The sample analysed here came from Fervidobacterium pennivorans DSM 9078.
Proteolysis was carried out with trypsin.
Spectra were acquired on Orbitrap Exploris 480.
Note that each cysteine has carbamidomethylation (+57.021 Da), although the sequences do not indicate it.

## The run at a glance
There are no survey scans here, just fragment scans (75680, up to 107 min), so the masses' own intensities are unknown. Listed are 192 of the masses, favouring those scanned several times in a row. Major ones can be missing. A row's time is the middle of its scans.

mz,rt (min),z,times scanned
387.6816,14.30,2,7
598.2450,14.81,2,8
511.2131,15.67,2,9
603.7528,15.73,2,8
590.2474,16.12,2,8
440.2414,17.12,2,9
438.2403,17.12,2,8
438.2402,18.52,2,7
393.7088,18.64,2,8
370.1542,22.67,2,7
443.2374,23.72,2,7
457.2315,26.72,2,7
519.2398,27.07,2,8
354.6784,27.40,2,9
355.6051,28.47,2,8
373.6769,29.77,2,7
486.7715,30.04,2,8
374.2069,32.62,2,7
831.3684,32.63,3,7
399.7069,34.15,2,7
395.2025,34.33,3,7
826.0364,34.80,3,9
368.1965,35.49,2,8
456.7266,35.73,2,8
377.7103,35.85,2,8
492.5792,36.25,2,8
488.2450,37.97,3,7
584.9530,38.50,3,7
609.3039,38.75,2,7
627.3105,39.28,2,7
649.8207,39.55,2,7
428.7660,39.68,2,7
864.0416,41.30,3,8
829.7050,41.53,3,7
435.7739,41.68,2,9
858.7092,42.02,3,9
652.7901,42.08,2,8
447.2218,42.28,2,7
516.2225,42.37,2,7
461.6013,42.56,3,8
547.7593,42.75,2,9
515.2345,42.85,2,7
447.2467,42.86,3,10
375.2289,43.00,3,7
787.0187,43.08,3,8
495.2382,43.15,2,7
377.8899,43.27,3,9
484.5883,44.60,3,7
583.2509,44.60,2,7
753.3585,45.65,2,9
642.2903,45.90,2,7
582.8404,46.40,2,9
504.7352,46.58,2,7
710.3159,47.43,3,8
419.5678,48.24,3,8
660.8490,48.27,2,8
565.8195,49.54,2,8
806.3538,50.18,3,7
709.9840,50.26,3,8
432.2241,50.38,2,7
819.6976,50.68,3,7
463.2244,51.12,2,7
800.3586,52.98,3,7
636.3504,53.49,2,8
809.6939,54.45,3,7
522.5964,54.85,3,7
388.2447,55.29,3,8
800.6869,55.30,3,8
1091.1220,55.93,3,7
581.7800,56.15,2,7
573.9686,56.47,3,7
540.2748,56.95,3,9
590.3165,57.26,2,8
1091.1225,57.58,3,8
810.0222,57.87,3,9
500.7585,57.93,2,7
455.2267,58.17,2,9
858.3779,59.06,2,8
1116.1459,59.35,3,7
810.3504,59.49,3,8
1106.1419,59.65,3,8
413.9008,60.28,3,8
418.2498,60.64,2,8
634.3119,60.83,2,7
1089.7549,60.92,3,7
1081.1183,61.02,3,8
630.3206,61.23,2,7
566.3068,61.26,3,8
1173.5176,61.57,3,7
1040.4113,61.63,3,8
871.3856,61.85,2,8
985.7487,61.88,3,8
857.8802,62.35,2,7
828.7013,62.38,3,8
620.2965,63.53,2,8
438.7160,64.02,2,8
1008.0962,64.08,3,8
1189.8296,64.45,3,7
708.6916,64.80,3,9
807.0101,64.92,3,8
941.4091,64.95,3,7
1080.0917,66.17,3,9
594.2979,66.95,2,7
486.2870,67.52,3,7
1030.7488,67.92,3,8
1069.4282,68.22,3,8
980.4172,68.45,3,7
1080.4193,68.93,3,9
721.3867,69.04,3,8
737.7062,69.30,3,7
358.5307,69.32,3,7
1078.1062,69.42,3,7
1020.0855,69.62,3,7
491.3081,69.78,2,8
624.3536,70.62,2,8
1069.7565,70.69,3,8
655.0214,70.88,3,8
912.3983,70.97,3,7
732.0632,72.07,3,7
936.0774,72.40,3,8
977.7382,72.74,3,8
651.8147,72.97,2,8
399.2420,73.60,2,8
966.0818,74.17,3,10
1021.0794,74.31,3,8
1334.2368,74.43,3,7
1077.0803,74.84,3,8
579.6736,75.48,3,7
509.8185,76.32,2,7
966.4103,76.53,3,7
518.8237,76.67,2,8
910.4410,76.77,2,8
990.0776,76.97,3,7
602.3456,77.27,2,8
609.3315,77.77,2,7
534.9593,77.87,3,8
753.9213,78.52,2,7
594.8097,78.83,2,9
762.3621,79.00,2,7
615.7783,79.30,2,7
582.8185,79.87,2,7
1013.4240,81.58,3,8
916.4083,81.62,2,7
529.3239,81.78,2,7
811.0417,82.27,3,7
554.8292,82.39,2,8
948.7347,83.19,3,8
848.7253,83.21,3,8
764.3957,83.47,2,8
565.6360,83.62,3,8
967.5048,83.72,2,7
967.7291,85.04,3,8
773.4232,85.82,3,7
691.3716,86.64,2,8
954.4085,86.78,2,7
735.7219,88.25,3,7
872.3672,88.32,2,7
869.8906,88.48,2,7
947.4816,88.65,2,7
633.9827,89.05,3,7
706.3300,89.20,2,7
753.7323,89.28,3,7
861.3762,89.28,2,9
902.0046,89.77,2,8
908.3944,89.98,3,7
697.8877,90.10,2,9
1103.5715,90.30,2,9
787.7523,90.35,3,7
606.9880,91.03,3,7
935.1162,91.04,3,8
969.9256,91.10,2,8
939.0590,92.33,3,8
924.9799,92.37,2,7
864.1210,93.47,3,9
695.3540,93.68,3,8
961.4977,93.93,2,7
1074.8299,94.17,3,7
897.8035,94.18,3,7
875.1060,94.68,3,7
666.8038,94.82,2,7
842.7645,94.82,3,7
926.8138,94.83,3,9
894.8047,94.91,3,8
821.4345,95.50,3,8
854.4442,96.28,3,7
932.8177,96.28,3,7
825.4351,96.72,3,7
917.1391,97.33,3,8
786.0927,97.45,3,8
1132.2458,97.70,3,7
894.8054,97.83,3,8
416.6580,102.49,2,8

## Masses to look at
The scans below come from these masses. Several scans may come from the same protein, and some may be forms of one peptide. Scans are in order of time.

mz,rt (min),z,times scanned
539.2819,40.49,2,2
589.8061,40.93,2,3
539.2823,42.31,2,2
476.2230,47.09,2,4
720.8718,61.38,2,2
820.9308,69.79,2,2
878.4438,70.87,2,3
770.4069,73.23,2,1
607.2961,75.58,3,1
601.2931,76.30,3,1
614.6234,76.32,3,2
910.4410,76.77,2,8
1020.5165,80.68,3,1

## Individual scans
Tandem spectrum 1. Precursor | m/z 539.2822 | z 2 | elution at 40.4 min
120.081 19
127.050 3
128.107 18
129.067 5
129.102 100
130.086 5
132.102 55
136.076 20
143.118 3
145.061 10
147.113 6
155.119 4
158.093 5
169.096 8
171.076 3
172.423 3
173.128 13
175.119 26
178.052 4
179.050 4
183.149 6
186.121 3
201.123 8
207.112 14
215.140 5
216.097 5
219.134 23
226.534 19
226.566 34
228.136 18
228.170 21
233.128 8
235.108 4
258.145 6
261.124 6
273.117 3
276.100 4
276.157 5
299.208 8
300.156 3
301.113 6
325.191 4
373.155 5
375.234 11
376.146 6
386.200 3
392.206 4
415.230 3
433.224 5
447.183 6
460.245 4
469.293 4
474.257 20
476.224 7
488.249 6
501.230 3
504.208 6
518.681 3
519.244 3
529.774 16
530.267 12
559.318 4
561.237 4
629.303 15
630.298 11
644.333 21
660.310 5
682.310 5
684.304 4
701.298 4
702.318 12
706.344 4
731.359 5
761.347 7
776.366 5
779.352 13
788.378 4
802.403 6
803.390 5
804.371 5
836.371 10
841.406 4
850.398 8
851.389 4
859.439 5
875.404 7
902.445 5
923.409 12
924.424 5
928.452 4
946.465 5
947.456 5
Peaks accounted for:
y1 +L	132.10
y2 +S	219.13
y3 +G	276.16
y6 +DGA	519.24
y7 +Y	682.31
y8 +P	779.35
y9 +A	850.40
b2 +VK	228.17
b3 +A	299.21
b5 +PY	559.32
b7 +DG	731.36
b8 +A	802.40
b9 +G	859.44
b10 +S	946.47
y2-18	201.12
y3-18	258.15
y5-18	386.20
y6-18	501.23
y8-18	761.35
b9-18	841.41
b10-18	928.45
parent-18^2+	530.27
internal AGS	216.10
internal GAGS	273.12
internal DGAG	301.11
internal PYDGA	504.21
Imm-Y	136.08
Peptide: VKAPYDGAGSL, probability 99%
From: Uncharacterized protein (Ferpe_1343, H9UD27)

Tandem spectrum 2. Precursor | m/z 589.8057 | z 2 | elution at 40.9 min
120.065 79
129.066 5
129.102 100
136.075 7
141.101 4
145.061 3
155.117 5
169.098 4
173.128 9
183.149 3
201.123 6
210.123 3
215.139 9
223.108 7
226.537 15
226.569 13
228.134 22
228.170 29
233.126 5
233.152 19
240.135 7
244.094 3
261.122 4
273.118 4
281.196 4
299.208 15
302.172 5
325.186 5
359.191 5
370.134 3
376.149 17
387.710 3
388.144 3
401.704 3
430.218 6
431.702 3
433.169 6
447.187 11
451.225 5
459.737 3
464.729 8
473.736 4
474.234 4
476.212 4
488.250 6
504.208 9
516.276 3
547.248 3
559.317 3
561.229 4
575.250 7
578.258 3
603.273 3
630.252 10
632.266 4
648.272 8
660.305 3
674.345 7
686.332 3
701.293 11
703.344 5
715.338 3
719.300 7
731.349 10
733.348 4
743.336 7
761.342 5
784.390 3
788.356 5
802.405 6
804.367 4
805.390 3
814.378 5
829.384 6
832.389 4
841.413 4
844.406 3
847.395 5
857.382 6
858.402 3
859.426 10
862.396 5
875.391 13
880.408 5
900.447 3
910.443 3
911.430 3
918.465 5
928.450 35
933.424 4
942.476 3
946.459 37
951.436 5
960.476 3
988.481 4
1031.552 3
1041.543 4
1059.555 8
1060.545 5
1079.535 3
Compared with scan 1, this peptide measures about 101.05 Da heavier. The peaks in common include scan 1's b2, b3, b5, b8, b9 and b10. Shifted by that mass: scan 1's y1 to 233.15 (y2 here), y8 to 880.41 (y9 here), y9 to 951.44 (y10 here).
Peaks accounted for:
y1 +T	120.07
y2 +L	233.15
y9	880.41
y10 +A	951.44
y11 +K	1079.54
b2 +VK	228.17
b3 +A	299.21
b5 +PY	559.32
b6 +D	674.35
b8 +GA	802.41
b8^2+	401.70
b9 +G	859.43
b9^2+	430.22
b10 +S	946.46
b10^2+	473.74
b11 +L	1059.56
y2-18	215.14
y3-18	302.17
y4-18	359.19
y9-18	862.40
y10-18	933.42
b3-18	281.20
b8-18	784.39
b9-18	841.41
b10-18	928.45
b10-18^2+	464.73
b11-18	1041.54
a10	918.47
a11	1031.55
internal GA	129.07
internal AP-28	141.10
internal GS	145.06
internal AP	169.10
internal SL-28	173.13
internal SL	201.12
internal PY-28	233.13
internal DGA	244.09
internal PY	261.12
internal GAGS	273.12
internal PYD	376.15
internal PYDG	433.17
internal APYD	447.19
internal PYDGA	504.21
internal PYDGAG	561.23
Imm-Y	136.08
b10^2+ isotope	474.23
Peptide: VKAPYDGAGSLT, probability 99%
From: Uncharacterized protein (Ferpe_1343, H9UD27)

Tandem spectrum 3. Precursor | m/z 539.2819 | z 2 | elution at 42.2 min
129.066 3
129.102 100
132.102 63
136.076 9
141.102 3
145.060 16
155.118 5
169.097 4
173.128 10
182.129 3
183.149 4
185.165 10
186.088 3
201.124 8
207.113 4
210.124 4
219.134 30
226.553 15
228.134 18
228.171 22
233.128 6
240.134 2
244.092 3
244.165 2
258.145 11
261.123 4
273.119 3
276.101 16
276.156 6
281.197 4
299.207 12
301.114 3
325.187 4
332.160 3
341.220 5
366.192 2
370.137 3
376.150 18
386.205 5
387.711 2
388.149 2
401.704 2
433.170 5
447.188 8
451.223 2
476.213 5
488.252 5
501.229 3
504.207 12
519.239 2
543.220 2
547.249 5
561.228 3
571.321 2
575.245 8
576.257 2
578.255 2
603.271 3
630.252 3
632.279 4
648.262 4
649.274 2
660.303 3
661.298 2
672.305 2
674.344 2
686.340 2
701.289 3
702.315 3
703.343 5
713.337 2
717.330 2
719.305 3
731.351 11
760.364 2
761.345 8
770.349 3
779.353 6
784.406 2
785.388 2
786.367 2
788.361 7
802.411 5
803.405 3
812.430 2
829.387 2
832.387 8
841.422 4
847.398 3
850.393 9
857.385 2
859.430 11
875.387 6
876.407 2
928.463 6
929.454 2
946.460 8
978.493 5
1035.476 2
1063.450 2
Same precursor as scan 1, but 2 min later. Shared peaks include that scan's b9, b10, y1, y2, y3, y6, y8 and y9.
Peaks accounted for:
y1 +L	132.10
y2 +S	219.13
y3 +G	276.16
y6 +DGA	519.24
y8 +PY	779.35
y9 +A	850.39
y10 +K	978.49
b2 +VK	228.17
b3 +A	299.21
b6 +PYD	674.34
b7^2+ +G	366.19
b8 +A	802.41
b8^2+	401.70
b9 +G	859.43
b10 +S	946.46
y2-18	201.12
y3-18	258.15
y5-18	386.21
y6-18	501.23
y8-18	761.35
y9-18	832.39
b3-18	281.20
b8-18	784.41
b8-17	785.39
b9-18	841.42
b10-18	928.46
internal GAG	186.09
internal DGA	244.09
internal GAGS	273.12
internal DGAG	301.11
internal APY	332.16
internal PYD	376.15
internal PYDG	433.17
internal APYD	447.19
internal PYDGA	504.21
internal PYDGAG	561.23
Imm-Y	136.08
Peptide: VKAPYDGAGSL, probability 99%
From: Uncharacterized protein (Ferpe_1343, H9UD27)

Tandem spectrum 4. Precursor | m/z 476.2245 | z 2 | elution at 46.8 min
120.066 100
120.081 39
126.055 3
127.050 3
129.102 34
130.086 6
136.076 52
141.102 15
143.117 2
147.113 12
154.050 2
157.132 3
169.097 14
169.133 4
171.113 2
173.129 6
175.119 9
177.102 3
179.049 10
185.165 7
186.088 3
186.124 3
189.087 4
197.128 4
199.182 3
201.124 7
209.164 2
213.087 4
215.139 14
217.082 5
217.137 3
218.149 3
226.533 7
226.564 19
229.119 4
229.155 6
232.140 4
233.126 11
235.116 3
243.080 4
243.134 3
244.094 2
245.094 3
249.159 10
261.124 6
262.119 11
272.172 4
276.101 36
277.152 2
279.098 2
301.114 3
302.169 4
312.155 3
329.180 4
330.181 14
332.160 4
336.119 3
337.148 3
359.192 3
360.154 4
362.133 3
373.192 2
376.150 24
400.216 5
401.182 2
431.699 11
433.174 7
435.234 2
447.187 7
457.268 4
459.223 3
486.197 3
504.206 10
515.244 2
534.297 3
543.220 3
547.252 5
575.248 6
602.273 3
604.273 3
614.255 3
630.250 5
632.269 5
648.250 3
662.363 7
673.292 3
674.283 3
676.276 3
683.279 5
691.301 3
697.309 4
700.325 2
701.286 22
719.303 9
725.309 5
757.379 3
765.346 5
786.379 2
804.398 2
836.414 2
Relative to scan 2, the neutral mass is about 227.16 Da lighter. Recurring here: scan 2's y1. Moved by the same mass: scan 2's b5 to 332.16 (b3 here), b6 to 447.19 (b4 here), b8 to 575.25 (b6 here), b9 to 632.27 (b7 here), b10 to 719.30 (b8 here).
Peaks accounted for:
y1 +T	120.07
b2 +AP	169.10
b3 +Y	332.16
b4 +D	447.19
b5 +G	504.21
b6 +A	575.25
b7 +G	632.27
b8 +S	719.30
y2-18	215.14
y3-18	302.17
y4-18	359.19
y7-18	602.27
y8-18	765.35
b5-18	486.20
b7-18	614.26
b8-18	701.29
a2	141.10
a6	547.25
a7	604.27
a8	691.30
internal GAG	186.09
internal DGA	244.09
internal DGAG	301.11
internal AGSL	329.18
internal YDG	336.12
internal PYD	376.15
internal PYDG	433.17
Imm-Y	136.08
Peptide: APYDGAGSLT, probability 99%
From: Uncharacterized protein (Ferpe_1343, H9UD27)

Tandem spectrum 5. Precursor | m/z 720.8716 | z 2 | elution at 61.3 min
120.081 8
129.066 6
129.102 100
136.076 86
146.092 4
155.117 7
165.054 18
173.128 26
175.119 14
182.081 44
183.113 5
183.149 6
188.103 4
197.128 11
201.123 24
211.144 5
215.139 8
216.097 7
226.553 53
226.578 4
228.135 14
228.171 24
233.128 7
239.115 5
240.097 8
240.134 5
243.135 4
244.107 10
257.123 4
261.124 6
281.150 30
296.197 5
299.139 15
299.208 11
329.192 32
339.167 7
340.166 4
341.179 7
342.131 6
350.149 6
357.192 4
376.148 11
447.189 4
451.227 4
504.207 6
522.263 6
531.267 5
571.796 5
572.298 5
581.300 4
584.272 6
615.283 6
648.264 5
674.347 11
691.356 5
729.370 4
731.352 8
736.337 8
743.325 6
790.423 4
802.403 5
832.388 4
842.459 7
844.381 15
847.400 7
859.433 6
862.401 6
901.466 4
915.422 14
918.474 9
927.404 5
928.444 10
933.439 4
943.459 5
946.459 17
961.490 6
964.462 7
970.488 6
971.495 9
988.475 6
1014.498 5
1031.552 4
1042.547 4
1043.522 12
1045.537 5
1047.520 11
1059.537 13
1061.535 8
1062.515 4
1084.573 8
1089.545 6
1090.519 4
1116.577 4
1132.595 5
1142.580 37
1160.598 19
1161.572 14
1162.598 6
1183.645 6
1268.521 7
Against scan 2, this peptide measures about 262.13 Da heavier. Shared peaks include that scan's b2, b3, b6, b8, b9, b10 and b11.
Peaks accounted for:
y1 +Y	182.08
y2 +V	281.15
b2 +VK	228.17
b3 +A	299.21
b6 +PYD	674.35
b8 +GA	802.40
b9 +G	859.43
b10 +S	946.46
b11 +L	1059.54
b12 +T	1160.60
b2-17	211.14
b10-18	928.44
b12-18	1142.58
b12-18^2+	571.80
b12-17^2+	572.30
a11	1031.55
a12	1132.60
internal AGS	216.10
internal PYD	376.15
internal APYD	447.19
internal PYDGA	504.21
Imm-Y	136.08
Peptide: VKAPYDGAGSLTVY, probability 99%
From: Uncharacterized protein (Ferpe_1343, H9UD27)

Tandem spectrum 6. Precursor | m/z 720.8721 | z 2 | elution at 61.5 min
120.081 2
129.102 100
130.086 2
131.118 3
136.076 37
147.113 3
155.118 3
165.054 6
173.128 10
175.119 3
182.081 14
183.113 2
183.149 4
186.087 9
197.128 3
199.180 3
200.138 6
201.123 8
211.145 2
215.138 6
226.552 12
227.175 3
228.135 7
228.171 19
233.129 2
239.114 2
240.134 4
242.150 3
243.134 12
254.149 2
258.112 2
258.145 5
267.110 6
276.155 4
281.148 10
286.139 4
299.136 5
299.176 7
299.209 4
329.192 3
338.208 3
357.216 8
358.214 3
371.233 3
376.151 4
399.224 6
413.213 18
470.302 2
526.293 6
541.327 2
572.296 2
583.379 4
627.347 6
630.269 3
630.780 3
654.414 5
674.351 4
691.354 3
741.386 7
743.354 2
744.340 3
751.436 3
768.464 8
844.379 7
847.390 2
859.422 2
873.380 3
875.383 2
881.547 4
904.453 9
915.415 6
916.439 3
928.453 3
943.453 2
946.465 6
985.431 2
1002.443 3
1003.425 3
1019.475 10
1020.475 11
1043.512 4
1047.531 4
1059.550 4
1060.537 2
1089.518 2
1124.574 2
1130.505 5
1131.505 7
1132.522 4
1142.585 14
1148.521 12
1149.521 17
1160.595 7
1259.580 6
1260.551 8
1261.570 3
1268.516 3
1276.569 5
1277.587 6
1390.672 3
Same precursor as scan 5 and at about the same time. The peaks in common include scan 5's b3, b6, b9, b10, b11, b12, y1 and y2.
Peaks accounted for:
y1 +Y	182.08
y2 +V	281.15
b2 +VK	228.17
b3 +A	299.21
b6 +PYD	674.35
b9 +GAG	859.42
b10 +S	946.47
b11 +L	1059.55
b12 +T	1160.60
b2-17	211.15
b10-18	928.45
b12-18	1142.59
Imm-Y	136.08
Peptide: VKAPYDGAGSLTVY, probability 99%
From: Uncharacterized protein (Ferpe_1343, H9UD27)

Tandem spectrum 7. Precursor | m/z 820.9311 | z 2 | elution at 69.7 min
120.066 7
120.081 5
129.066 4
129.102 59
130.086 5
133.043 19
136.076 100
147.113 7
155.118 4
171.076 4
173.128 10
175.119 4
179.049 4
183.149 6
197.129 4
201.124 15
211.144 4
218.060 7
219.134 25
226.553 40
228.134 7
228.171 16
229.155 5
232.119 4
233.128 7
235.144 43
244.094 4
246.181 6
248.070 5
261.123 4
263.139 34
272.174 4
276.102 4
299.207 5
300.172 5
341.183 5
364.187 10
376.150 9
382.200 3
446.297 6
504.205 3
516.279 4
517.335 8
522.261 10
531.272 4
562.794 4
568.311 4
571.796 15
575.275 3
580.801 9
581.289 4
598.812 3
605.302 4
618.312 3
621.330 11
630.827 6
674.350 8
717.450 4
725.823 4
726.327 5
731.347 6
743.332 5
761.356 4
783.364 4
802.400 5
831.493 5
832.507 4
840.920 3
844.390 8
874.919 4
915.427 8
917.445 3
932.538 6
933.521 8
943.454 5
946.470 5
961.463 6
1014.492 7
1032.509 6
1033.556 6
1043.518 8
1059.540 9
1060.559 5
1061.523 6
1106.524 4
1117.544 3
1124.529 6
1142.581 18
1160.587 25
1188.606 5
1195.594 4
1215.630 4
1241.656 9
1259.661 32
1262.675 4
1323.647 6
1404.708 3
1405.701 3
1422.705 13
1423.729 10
Against scan 6, the neutral mass is about 200.12 Da heavier. The peaks in common include that scan's b2, b3, b6, b10, b11 and b12. Shifted by that mass: scan 6's y1 to 382.20 (y3 here).
Peaks accounted for:
y1 +T	120.07
y2 +V	219.13
y3 +Y	382.20
b2 +VK	228.17
b3 +A	299.21
b6 +PYD	674.35
b8 +GA	802.40
b10 +GS	946.47
b11 +L	1059.54
b12 +T	1160.59
b12^2+	580.80
b13 +V	1259.66
b14 +Y	1422.71
y2-18	201.12
y3-18	364.19
b2-17	211.14
b12-18	1142.58
b12-18^2+	571.80
b13-18	1241.66
b13-18^2+	621.33
b14-18	1404.71
b14-17	1405.70
internal DGA	244.09
internal PYD	376.15
internal PYDGA	504.21
Imm-Y	136.08
Peptide: VKAPYDGAGSLTVYVT, probability 99%
From: Uncharacterized protein (Ferpe_1343, H9UD27)

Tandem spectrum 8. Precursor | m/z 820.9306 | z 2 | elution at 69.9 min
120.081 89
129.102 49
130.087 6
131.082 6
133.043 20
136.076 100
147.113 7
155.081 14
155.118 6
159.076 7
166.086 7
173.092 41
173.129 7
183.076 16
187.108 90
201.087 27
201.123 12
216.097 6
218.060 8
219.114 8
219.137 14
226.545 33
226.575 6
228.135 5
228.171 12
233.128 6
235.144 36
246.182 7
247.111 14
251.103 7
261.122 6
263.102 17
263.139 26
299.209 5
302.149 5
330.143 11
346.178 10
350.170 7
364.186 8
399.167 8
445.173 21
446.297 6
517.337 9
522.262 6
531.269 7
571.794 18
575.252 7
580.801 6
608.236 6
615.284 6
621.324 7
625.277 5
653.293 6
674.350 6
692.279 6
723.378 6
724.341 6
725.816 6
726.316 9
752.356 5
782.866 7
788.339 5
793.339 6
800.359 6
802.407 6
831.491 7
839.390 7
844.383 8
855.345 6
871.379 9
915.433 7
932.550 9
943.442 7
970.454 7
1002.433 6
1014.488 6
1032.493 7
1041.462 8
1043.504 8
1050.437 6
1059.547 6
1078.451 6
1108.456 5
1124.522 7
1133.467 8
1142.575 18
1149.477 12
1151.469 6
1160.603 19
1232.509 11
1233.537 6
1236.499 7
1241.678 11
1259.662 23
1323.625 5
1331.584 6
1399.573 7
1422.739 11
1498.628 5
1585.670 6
The same precursor as scan 7 and at about the same time. The peaks in common include scan 7's b3, b6, b8, b11, b12, b12^2+, b13 and y2.
Peaks accounted for:
y2 +VT	219.14
b2 +VK	228.17
b3 +A	299.21
b6 +PYD	674.35
b8 +GA	802.41
b11 +GSL	1059.55
b12 +T	1160.60
b12^2+	580.80
b13 +V	1259.66
b14 +Y	1422.74
y2-18	201.12
y3-18	364.19
b12-18	1142.58
b12-18^2+	571.79
b13-18^2+	621.32
internal AGS	216.10
Imm-Y	136.08
Peptide: VKAPYDGAGSLTVYVT, probability 99%
From: Uncharacterized protein (Ferpe_1343, H9UD27)

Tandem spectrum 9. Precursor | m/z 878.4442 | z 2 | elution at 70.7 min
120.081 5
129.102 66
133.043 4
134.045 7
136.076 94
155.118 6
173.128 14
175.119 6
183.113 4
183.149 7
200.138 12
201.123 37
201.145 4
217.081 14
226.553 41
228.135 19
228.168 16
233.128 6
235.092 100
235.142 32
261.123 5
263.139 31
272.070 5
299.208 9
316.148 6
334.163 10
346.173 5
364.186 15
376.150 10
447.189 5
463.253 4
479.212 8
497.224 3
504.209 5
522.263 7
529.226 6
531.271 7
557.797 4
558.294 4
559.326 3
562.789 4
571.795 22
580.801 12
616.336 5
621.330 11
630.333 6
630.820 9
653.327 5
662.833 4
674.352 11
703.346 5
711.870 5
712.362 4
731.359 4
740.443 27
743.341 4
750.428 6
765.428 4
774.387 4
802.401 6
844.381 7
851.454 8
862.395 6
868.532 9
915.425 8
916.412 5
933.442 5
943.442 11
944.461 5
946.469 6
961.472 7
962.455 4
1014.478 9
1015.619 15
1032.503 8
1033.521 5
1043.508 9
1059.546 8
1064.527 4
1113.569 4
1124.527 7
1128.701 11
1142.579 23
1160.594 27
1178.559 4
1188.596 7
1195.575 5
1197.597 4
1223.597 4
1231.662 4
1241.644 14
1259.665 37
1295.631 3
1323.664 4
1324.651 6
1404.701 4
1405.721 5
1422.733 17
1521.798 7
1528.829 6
Against scan 7, the neutral mass is about 115.03 Da heavier. Recurring here: scan 7's b3, b6, b10, b11, b12, b12^2+, b13 and b14. Shifted by that mass: that scan's y1 to 235.09 (y2 here), y2 to 334.16 (y3 here), y3 to 497.22 (y4 here).
Peaks accounted for:
y1 +D	134.05
y2 +T	235.09
y3 +V	334.16
y4 +Y	497.22
b2 +VK	228.17
b3 +A	299.21
b5 +PY	559.33
b6 +D	674.35
b10	946.47
b11 +L	1059.55
b12 +T	1160.59
b12^2+	580.80
b13 +V	1259.67
b13^2+	630.33
b14 +Y	1422.73
b14^2+	711.87
b15 +V	1521.80
y2-18	217.08
y3-18	316.15
y4-18	479.21
y11-18	1064.53
b12-18	1142.58
b12-18^2+	571.80
b13-18	1241.64
b13-18^2+	621.33
a13	1231.66
internal SL-28	173.13
internal SL-18	183.11
internal KA	200.14
internal SL	201.12
internal PY-28	233.13
internal PY	261.12
internal VY	263.14
internal TVY-18	346.17
internal TVY	364.19
internal PYD	376.15
internal APYD	447.19
internal TVYV	463.25
internal PYDGA	504.21
Imm-Y	136.08
Peptide: VKAPYDGAGSLTVYVTD, probability 99%
From: Uncharacterized protein (Ferpe_1343, H9UD27)

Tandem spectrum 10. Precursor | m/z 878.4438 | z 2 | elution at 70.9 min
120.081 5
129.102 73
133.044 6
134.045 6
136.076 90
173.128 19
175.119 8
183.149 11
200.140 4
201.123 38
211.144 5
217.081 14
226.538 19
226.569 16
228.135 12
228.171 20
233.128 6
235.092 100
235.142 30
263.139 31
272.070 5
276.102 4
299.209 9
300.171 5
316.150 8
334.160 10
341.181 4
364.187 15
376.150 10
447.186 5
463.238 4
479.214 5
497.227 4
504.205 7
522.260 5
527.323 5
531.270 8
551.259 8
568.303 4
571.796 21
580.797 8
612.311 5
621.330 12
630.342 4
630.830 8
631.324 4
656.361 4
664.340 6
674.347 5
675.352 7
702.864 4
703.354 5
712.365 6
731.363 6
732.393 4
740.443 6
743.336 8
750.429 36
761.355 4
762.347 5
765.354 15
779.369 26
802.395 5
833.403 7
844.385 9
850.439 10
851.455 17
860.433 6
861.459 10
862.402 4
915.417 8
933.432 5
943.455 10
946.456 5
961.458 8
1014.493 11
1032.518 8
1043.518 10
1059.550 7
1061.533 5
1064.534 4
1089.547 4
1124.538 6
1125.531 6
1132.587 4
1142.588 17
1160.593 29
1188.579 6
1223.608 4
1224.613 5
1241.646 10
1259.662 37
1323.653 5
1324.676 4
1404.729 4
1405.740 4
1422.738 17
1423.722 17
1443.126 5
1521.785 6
Same precursor as scan 9 and at about the same time. The peaks in common include that scan's b13, b13^2+, b14, b15, y1, y2, y3 and y4.
Peaks accounted for:
y1 +D	134.05
y2 +T	235.09
y3 +V	334.16
y4 +Y	497.23
b2 +VK	228.17
b3 +A	299.21
b6 +PYD	674.35
b7 +G	731.36
b8 +A	802.40
b10 +GS	946.46
b11 +L	1059.55
b12 +T	1160.59
b12^2+	580.80
b13 +V	1259.66
b13^2+	630.34
b14 +Y	1422.74
b15 +V	1521.79
y2-18	217.08
y3-18	316.15
y4-18	479.21
y11-18	1064.53
b2-17	211.14
b12-18	1142.59
b12-18^2+	571.80
b13-18	1241.65
b13-18^2+	621.33
b14-18	1404.73
b14-18^2+	702.86
b14-17^2+	703.35
internal SL-28	173.13
internal KA	200.14
internal SL	201.12
internal VY-28	235.14
internal VY	263.14
internal TVY	364.19
internal PYD	376.15
internal APYD	447.19
internal PYDGA	504.21
Imm-Y	136.08
b14-18 isotope	1405.74
Peptide: VKAPYDGAGSLTVYVTD, probability 99%
From: Uncharacterized protein (Ferpe_1343, H9UD27)

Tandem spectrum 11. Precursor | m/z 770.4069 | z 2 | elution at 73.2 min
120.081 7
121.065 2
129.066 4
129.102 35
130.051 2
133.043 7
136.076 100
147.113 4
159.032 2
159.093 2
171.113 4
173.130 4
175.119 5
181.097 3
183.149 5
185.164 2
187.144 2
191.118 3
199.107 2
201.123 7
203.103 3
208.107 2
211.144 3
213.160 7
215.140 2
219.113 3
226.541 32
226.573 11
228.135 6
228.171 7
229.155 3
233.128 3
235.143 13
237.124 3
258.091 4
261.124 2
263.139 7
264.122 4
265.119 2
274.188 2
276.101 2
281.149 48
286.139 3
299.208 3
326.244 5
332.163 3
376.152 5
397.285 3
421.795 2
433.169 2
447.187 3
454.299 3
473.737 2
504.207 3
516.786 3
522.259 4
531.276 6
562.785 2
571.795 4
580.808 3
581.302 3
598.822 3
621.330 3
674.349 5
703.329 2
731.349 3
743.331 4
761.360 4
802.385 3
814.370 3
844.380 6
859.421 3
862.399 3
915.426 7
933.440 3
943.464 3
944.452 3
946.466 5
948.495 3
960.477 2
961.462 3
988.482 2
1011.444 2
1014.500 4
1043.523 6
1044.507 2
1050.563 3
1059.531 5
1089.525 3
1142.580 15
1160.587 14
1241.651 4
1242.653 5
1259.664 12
Compared with scan 6, this peptide measures about 99.07 Da heavier. Shared peaks include that scan's b2, b3, b6, b9, b10, b11 and b12. Moved by the same mass: that scan's y1 to 281.15 (y2 here).
Peaks accounted for:
y2 +YV	281.15
b2 +VK	228.17
b3 +A	299.21
b6 +PYD	674.35
b9 +GAG	859.42
b10 +S	946.47
b10^2+	473.74
b11 +L	1059.53
b12 +T	1160.59
b12^2+	580.81
b13 +V	1259.66
y2-18	263.14
b2-17	211.14
b12-18	1142.58
b12-18^2+	571.80
b13-18	1241.65
b13-17	1242.65
b13-18^2+	621.33
internal GA	129.07
internal SL-28	173.13
internal LT-28	187.14
internal SL	201.12
internal LT	215.14
internal PY-28	233.13
internal PY	261.12
internal APY	332.16
internal PYD	376.15
internal PYDG	433.17
internal APYD	447.19
internal PYDGA	504.21
Imm-Y	136.08
Peptide: VKAPYDGAGSLTVYV, probability 99%
From: Uncharacterized protein (Ferpe_1343, H9UD27)

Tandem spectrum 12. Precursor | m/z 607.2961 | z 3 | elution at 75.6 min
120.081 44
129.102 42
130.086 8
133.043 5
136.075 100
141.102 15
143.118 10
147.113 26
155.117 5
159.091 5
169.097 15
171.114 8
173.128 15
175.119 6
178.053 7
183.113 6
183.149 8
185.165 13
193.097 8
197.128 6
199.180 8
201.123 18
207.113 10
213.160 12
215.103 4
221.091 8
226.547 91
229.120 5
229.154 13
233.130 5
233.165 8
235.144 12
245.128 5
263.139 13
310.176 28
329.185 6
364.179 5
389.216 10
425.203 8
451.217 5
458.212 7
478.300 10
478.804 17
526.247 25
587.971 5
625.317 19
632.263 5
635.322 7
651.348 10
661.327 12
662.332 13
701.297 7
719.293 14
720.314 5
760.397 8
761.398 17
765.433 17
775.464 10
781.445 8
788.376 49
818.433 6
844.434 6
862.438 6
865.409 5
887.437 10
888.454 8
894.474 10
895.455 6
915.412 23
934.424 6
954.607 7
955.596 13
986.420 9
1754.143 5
Relative to scan 4, the neutral mass is about 868.43 Da heavier. Recurring here: that scan's b2, b7 and b8.
Peaks accounted for:
y1 +K	147.11
y2 +Y	310.18
y3 +D	425.20
y4 +T	526.25
y5 +V	625.32
y6 +Y	788.38
y7 +V	887.44
b2 +AP	169.10
b7	632.26
b8 +S	719.29
y1-18	129.10
y1-17	130.09
b8-18	701.30
b10-18	915.41
a2	141.10
Imm-Y	136.08
Peptide: APYDGAGSLTVYVTDYK, probability 99%
From: Uncharacterized protein (Ferpe_1343, H9UD27)

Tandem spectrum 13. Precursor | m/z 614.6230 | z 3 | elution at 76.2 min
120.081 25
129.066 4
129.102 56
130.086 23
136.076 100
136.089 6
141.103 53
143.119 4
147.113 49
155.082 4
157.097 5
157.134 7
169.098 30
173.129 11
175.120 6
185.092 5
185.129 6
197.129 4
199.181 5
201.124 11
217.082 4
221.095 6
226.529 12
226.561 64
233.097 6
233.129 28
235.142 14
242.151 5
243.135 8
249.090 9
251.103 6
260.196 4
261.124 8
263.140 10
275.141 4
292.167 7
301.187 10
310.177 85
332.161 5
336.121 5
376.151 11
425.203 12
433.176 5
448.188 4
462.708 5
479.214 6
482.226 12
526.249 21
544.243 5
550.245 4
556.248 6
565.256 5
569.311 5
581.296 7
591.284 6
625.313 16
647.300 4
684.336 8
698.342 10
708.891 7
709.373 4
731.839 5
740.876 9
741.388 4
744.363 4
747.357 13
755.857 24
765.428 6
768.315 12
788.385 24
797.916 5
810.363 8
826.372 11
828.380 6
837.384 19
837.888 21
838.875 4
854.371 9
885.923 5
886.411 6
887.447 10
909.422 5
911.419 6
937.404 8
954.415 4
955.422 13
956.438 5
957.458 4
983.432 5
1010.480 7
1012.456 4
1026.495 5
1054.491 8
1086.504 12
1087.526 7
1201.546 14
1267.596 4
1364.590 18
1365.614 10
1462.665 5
Peaks accounted for: -
Peptide: no peptide assigned

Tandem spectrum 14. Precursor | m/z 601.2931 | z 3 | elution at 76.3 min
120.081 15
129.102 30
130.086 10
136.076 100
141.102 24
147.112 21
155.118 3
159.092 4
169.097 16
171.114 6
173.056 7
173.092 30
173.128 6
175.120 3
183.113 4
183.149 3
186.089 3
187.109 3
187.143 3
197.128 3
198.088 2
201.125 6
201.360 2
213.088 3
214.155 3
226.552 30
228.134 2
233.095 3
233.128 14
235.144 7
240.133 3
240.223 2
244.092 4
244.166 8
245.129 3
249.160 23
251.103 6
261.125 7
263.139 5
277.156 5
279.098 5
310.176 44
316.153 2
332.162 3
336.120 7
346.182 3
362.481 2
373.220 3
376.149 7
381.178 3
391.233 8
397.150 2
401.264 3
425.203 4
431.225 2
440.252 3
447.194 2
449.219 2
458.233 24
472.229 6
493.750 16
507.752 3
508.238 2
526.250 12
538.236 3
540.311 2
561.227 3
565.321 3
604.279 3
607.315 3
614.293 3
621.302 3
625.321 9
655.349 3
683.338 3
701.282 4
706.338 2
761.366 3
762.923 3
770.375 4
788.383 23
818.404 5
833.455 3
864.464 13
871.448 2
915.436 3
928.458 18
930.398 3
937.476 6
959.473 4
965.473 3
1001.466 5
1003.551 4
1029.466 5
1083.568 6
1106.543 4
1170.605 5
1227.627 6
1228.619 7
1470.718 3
Against scan 12, the neutral mass is about 18.01 Da lighter. Recurring here: scan 12's b2, y1, y2, y3, y4, y5 and y6.
Peaks accounted for:
y1 +K	147.11
y2 +Y	310.18
y3 +D	425.20
y4 +T	526.25
y5 +V	625.32
y6 +Y	788.38
y9 +LT[-18.0106]V	1083.57
y10 +S	1170.61
y11 +G	1227.63
y14 +DGA	1470.72
b2 +AP	169.10
b3 +Y	332.16
y1-18	129.10
y1-17	130.09
y4-18	508.24
y5-18	607.32
y6-18	770.38
b8-18	701.28
a2	141.10
internal GAG	186.09
internal DGA	244.09
internal VTD	316.15
internal YDG	336.12
internal PYD	376.15
internal PYDGAG	561.23
Imm-Y	136.08
Peptide: APYDGAGSLT[-18.0106]VYVTDYK, probability 80% / APYDGAGS[-18.0106]LTVYVTDYK, probability 5%
From: Uncharacterized protein (Ferpe_1343, H9UD27)

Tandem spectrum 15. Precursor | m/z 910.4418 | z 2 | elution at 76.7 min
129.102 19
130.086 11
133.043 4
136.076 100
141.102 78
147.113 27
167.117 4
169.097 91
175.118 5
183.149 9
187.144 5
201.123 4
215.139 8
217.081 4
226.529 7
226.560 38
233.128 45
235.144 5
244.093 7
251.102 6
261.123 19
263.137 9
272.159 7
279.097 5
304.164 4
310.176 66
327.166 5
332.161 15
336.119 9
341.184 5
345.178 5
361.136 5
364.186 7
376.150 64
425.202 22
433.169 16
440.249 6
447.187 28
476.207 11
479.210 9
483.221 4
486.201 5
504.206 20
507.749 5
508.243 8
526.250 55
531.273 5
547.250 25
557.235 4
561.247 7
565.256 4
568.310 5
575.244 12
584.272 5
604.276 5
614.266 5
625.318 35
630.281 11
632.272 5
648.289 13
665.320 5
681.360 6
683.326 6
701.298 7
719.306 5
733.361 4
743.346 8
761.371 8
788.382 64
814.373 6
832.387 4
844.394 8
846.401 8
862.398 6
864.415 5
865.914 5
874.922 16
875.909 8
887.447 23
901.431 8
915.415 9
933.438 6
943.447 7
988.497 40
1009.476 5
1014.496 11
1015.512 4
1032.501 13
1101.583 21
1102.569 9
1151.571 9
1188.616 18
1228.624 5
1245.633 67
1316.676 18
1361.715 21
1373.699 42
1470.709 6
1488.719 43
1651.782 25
The same neutral mass as scan 12, at another charge. Shared peaks include scan 12's b8, y1, y2, y3, y4, y5, y6 and y7.
Peaks accounted for:
y1 +K	147.11
y2 +Y	310.18
y3 +D	425.20
y4 +T	526.25
y5 +V	625.32
y6 +Y	788.38
y7 +V	887.45
y8 +T	988.50
y9 +L	1101.58
y10 +S	1188.62
y11 +G	1245.63
y12 +A	1316.68
y13 +G	1373.70
y14 +D	1488.72
y15 +Y	1651.78
y16^2+ +P	874.92
b2 +AP	169.10
b3 +Y	332.16
b4 +D	447.19
b5 +G	504.21
b6 +A	575.24
b7 +G	632.27
b8 +S	719.31
b9 +L	832.39
b10 +T	933.44
b11 +V	1032.50
y1-18	129.10
y1-17	130.09
y4-18	508.24
y11-17	1228.62
y14-18	1470.71
y16-18^2+	865.91
b5-18	486.20
b6-18	557.24
b8-18	701.30
b9-18	814.37
b10-18	915.42
b11-18	1014.50
a2	141.10
a3	304.16
a6	547.25
parent-18^2+	901.43
internal LT-28	187.14
internal SL	201.12
internal LT	215.14
internal TD	217.08
internal PY-28	233.13
internal VY-28	235.14
internal DGA	244.09
internal YD-28	251.10
internal PY	261.12
internal VY	263.14
internal YD	279.10
internal YDG	336.12
internal TVY	364.19
internal PYD	376.15
internal PYDG	433.17
internal YVTD	479.21
Imm-Y	136.08
Peptide: APYDGAGSLTVYVTDYK, probability 99%
From: Uncharacterized protein (Ferpe_1343, H9UD27)

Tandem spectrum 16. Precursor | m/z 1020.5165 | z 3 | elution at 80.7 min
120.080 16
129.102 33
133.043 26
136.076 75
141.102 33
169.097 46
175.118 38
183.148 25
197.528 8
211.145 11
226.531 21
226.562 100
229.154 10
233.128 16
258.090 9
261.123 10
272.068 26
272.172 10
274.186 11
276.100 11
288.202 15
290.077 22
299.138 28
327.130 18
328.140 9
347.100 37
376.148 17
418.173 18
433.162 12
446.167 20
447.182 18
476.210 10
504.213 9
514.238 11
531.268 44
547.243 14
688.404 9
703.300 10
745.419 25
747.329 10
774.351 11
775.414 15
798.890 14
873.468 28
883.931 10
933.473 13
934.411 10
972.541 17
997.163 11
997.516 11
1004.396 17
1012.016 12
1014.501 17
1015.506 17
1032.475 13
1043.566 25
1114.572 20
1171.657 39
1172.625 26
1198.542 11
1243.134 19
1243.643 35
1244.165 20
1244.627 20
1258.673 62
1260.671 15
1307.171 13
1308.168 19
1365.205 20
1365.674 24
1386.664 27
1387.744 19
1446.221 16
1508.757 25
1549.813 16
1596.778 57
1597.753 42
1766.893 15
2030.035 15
Against scan 15, the neutral mass is about 1239.66 Da heavier. Shared peaks include scan 15's b2, b4 and b5. Moved by the same mass: that scan's y2 to 1549.81 (y15 here).
Peaks accounted for:
y1 +R	175.12
y2 +L	288.20
y6	688.40
y7 +G	745.42
y8 +Q	873.47
y9 +V	972.54
y10 +A	1043.57
y12 +GA	1171.66
y13 +S	1258.67
y15 +YK	1549.81
y15^2+	775.41
y21^2+	1114.57
y24^2+ +GSL	1243.13
y26^2+ +GA	1307.17
y28^2+ +YD	1446.22
b2 +AP	169.10
b4 +YD	447.18
b5 +G	504.21
b11	1032.48
b28^2+	1386.66
a2	141.10
a5	476.21
parent-18^3+	1014.50
internal PYD	376.15
Imm-Y	136.08
y24^2+ isotope	1243.64
Peptide: APYDGAGSLTVYVTDYKSGAAVQGATVELR, probability 99%
From: Uncharacterized protein (Ferpe_1343, H9UD27)

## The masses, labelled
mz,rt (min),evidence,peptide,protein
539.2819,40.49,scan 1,VKAPYDGAGSL,Uncharacterized protein (H9UD27)
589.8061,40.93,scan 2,VKAPYDGAGSLT,Uncharacterized protein (H9UD27)
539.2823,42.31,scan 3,VKAPYDGAGSL,Uncharacterized protein (H9UD27)
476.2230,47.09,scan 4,APYDGAGSLT,Uncharacterized protein (H9UD27)
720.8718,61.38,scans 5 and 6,VKAPYDGAGSLTVY,Uncharacterized protein (H9UD27)
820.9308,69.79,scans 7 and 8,VKAPYDGAGSLTVYVT,Uncharacterized protein (H9UD27)
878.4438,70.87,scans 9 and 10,VKAPYDGAGSLTVYVTD,Uncharacterized protein (H9UD27)
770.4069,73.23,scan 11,VKAPYDGAGSLTVYV,Uncharacterized protein (H9UD27)
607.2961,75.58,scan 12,APYDGAGSLTVYVTDYK,Uncharacterized protein (H9UD27)
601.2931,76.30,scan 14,APYDGAGSLT[-18.0106]VYVTDYK (site uncertain),Uncharacterized protein (H9UD27)
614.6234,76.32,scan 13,unknown,-
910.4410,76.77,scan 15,APYDGAGSLTVYVTDYK,Uncharacterized protein (H9UD27)
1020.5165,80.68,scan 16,APYDGAGSLTVYVTDYKSGAAVQGATVELR,Uncharacterized protein (H9UD27)

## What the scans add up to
- Scans 1, 2, 3, 4, 5, 6, 7, 8, 9, 10, 11, 12, 14, 15 and 16: 9 peptides of Uncharacterized protein (Ferpe_1343, H9UD27). These scans cover residues 299-330 of its 804 residues.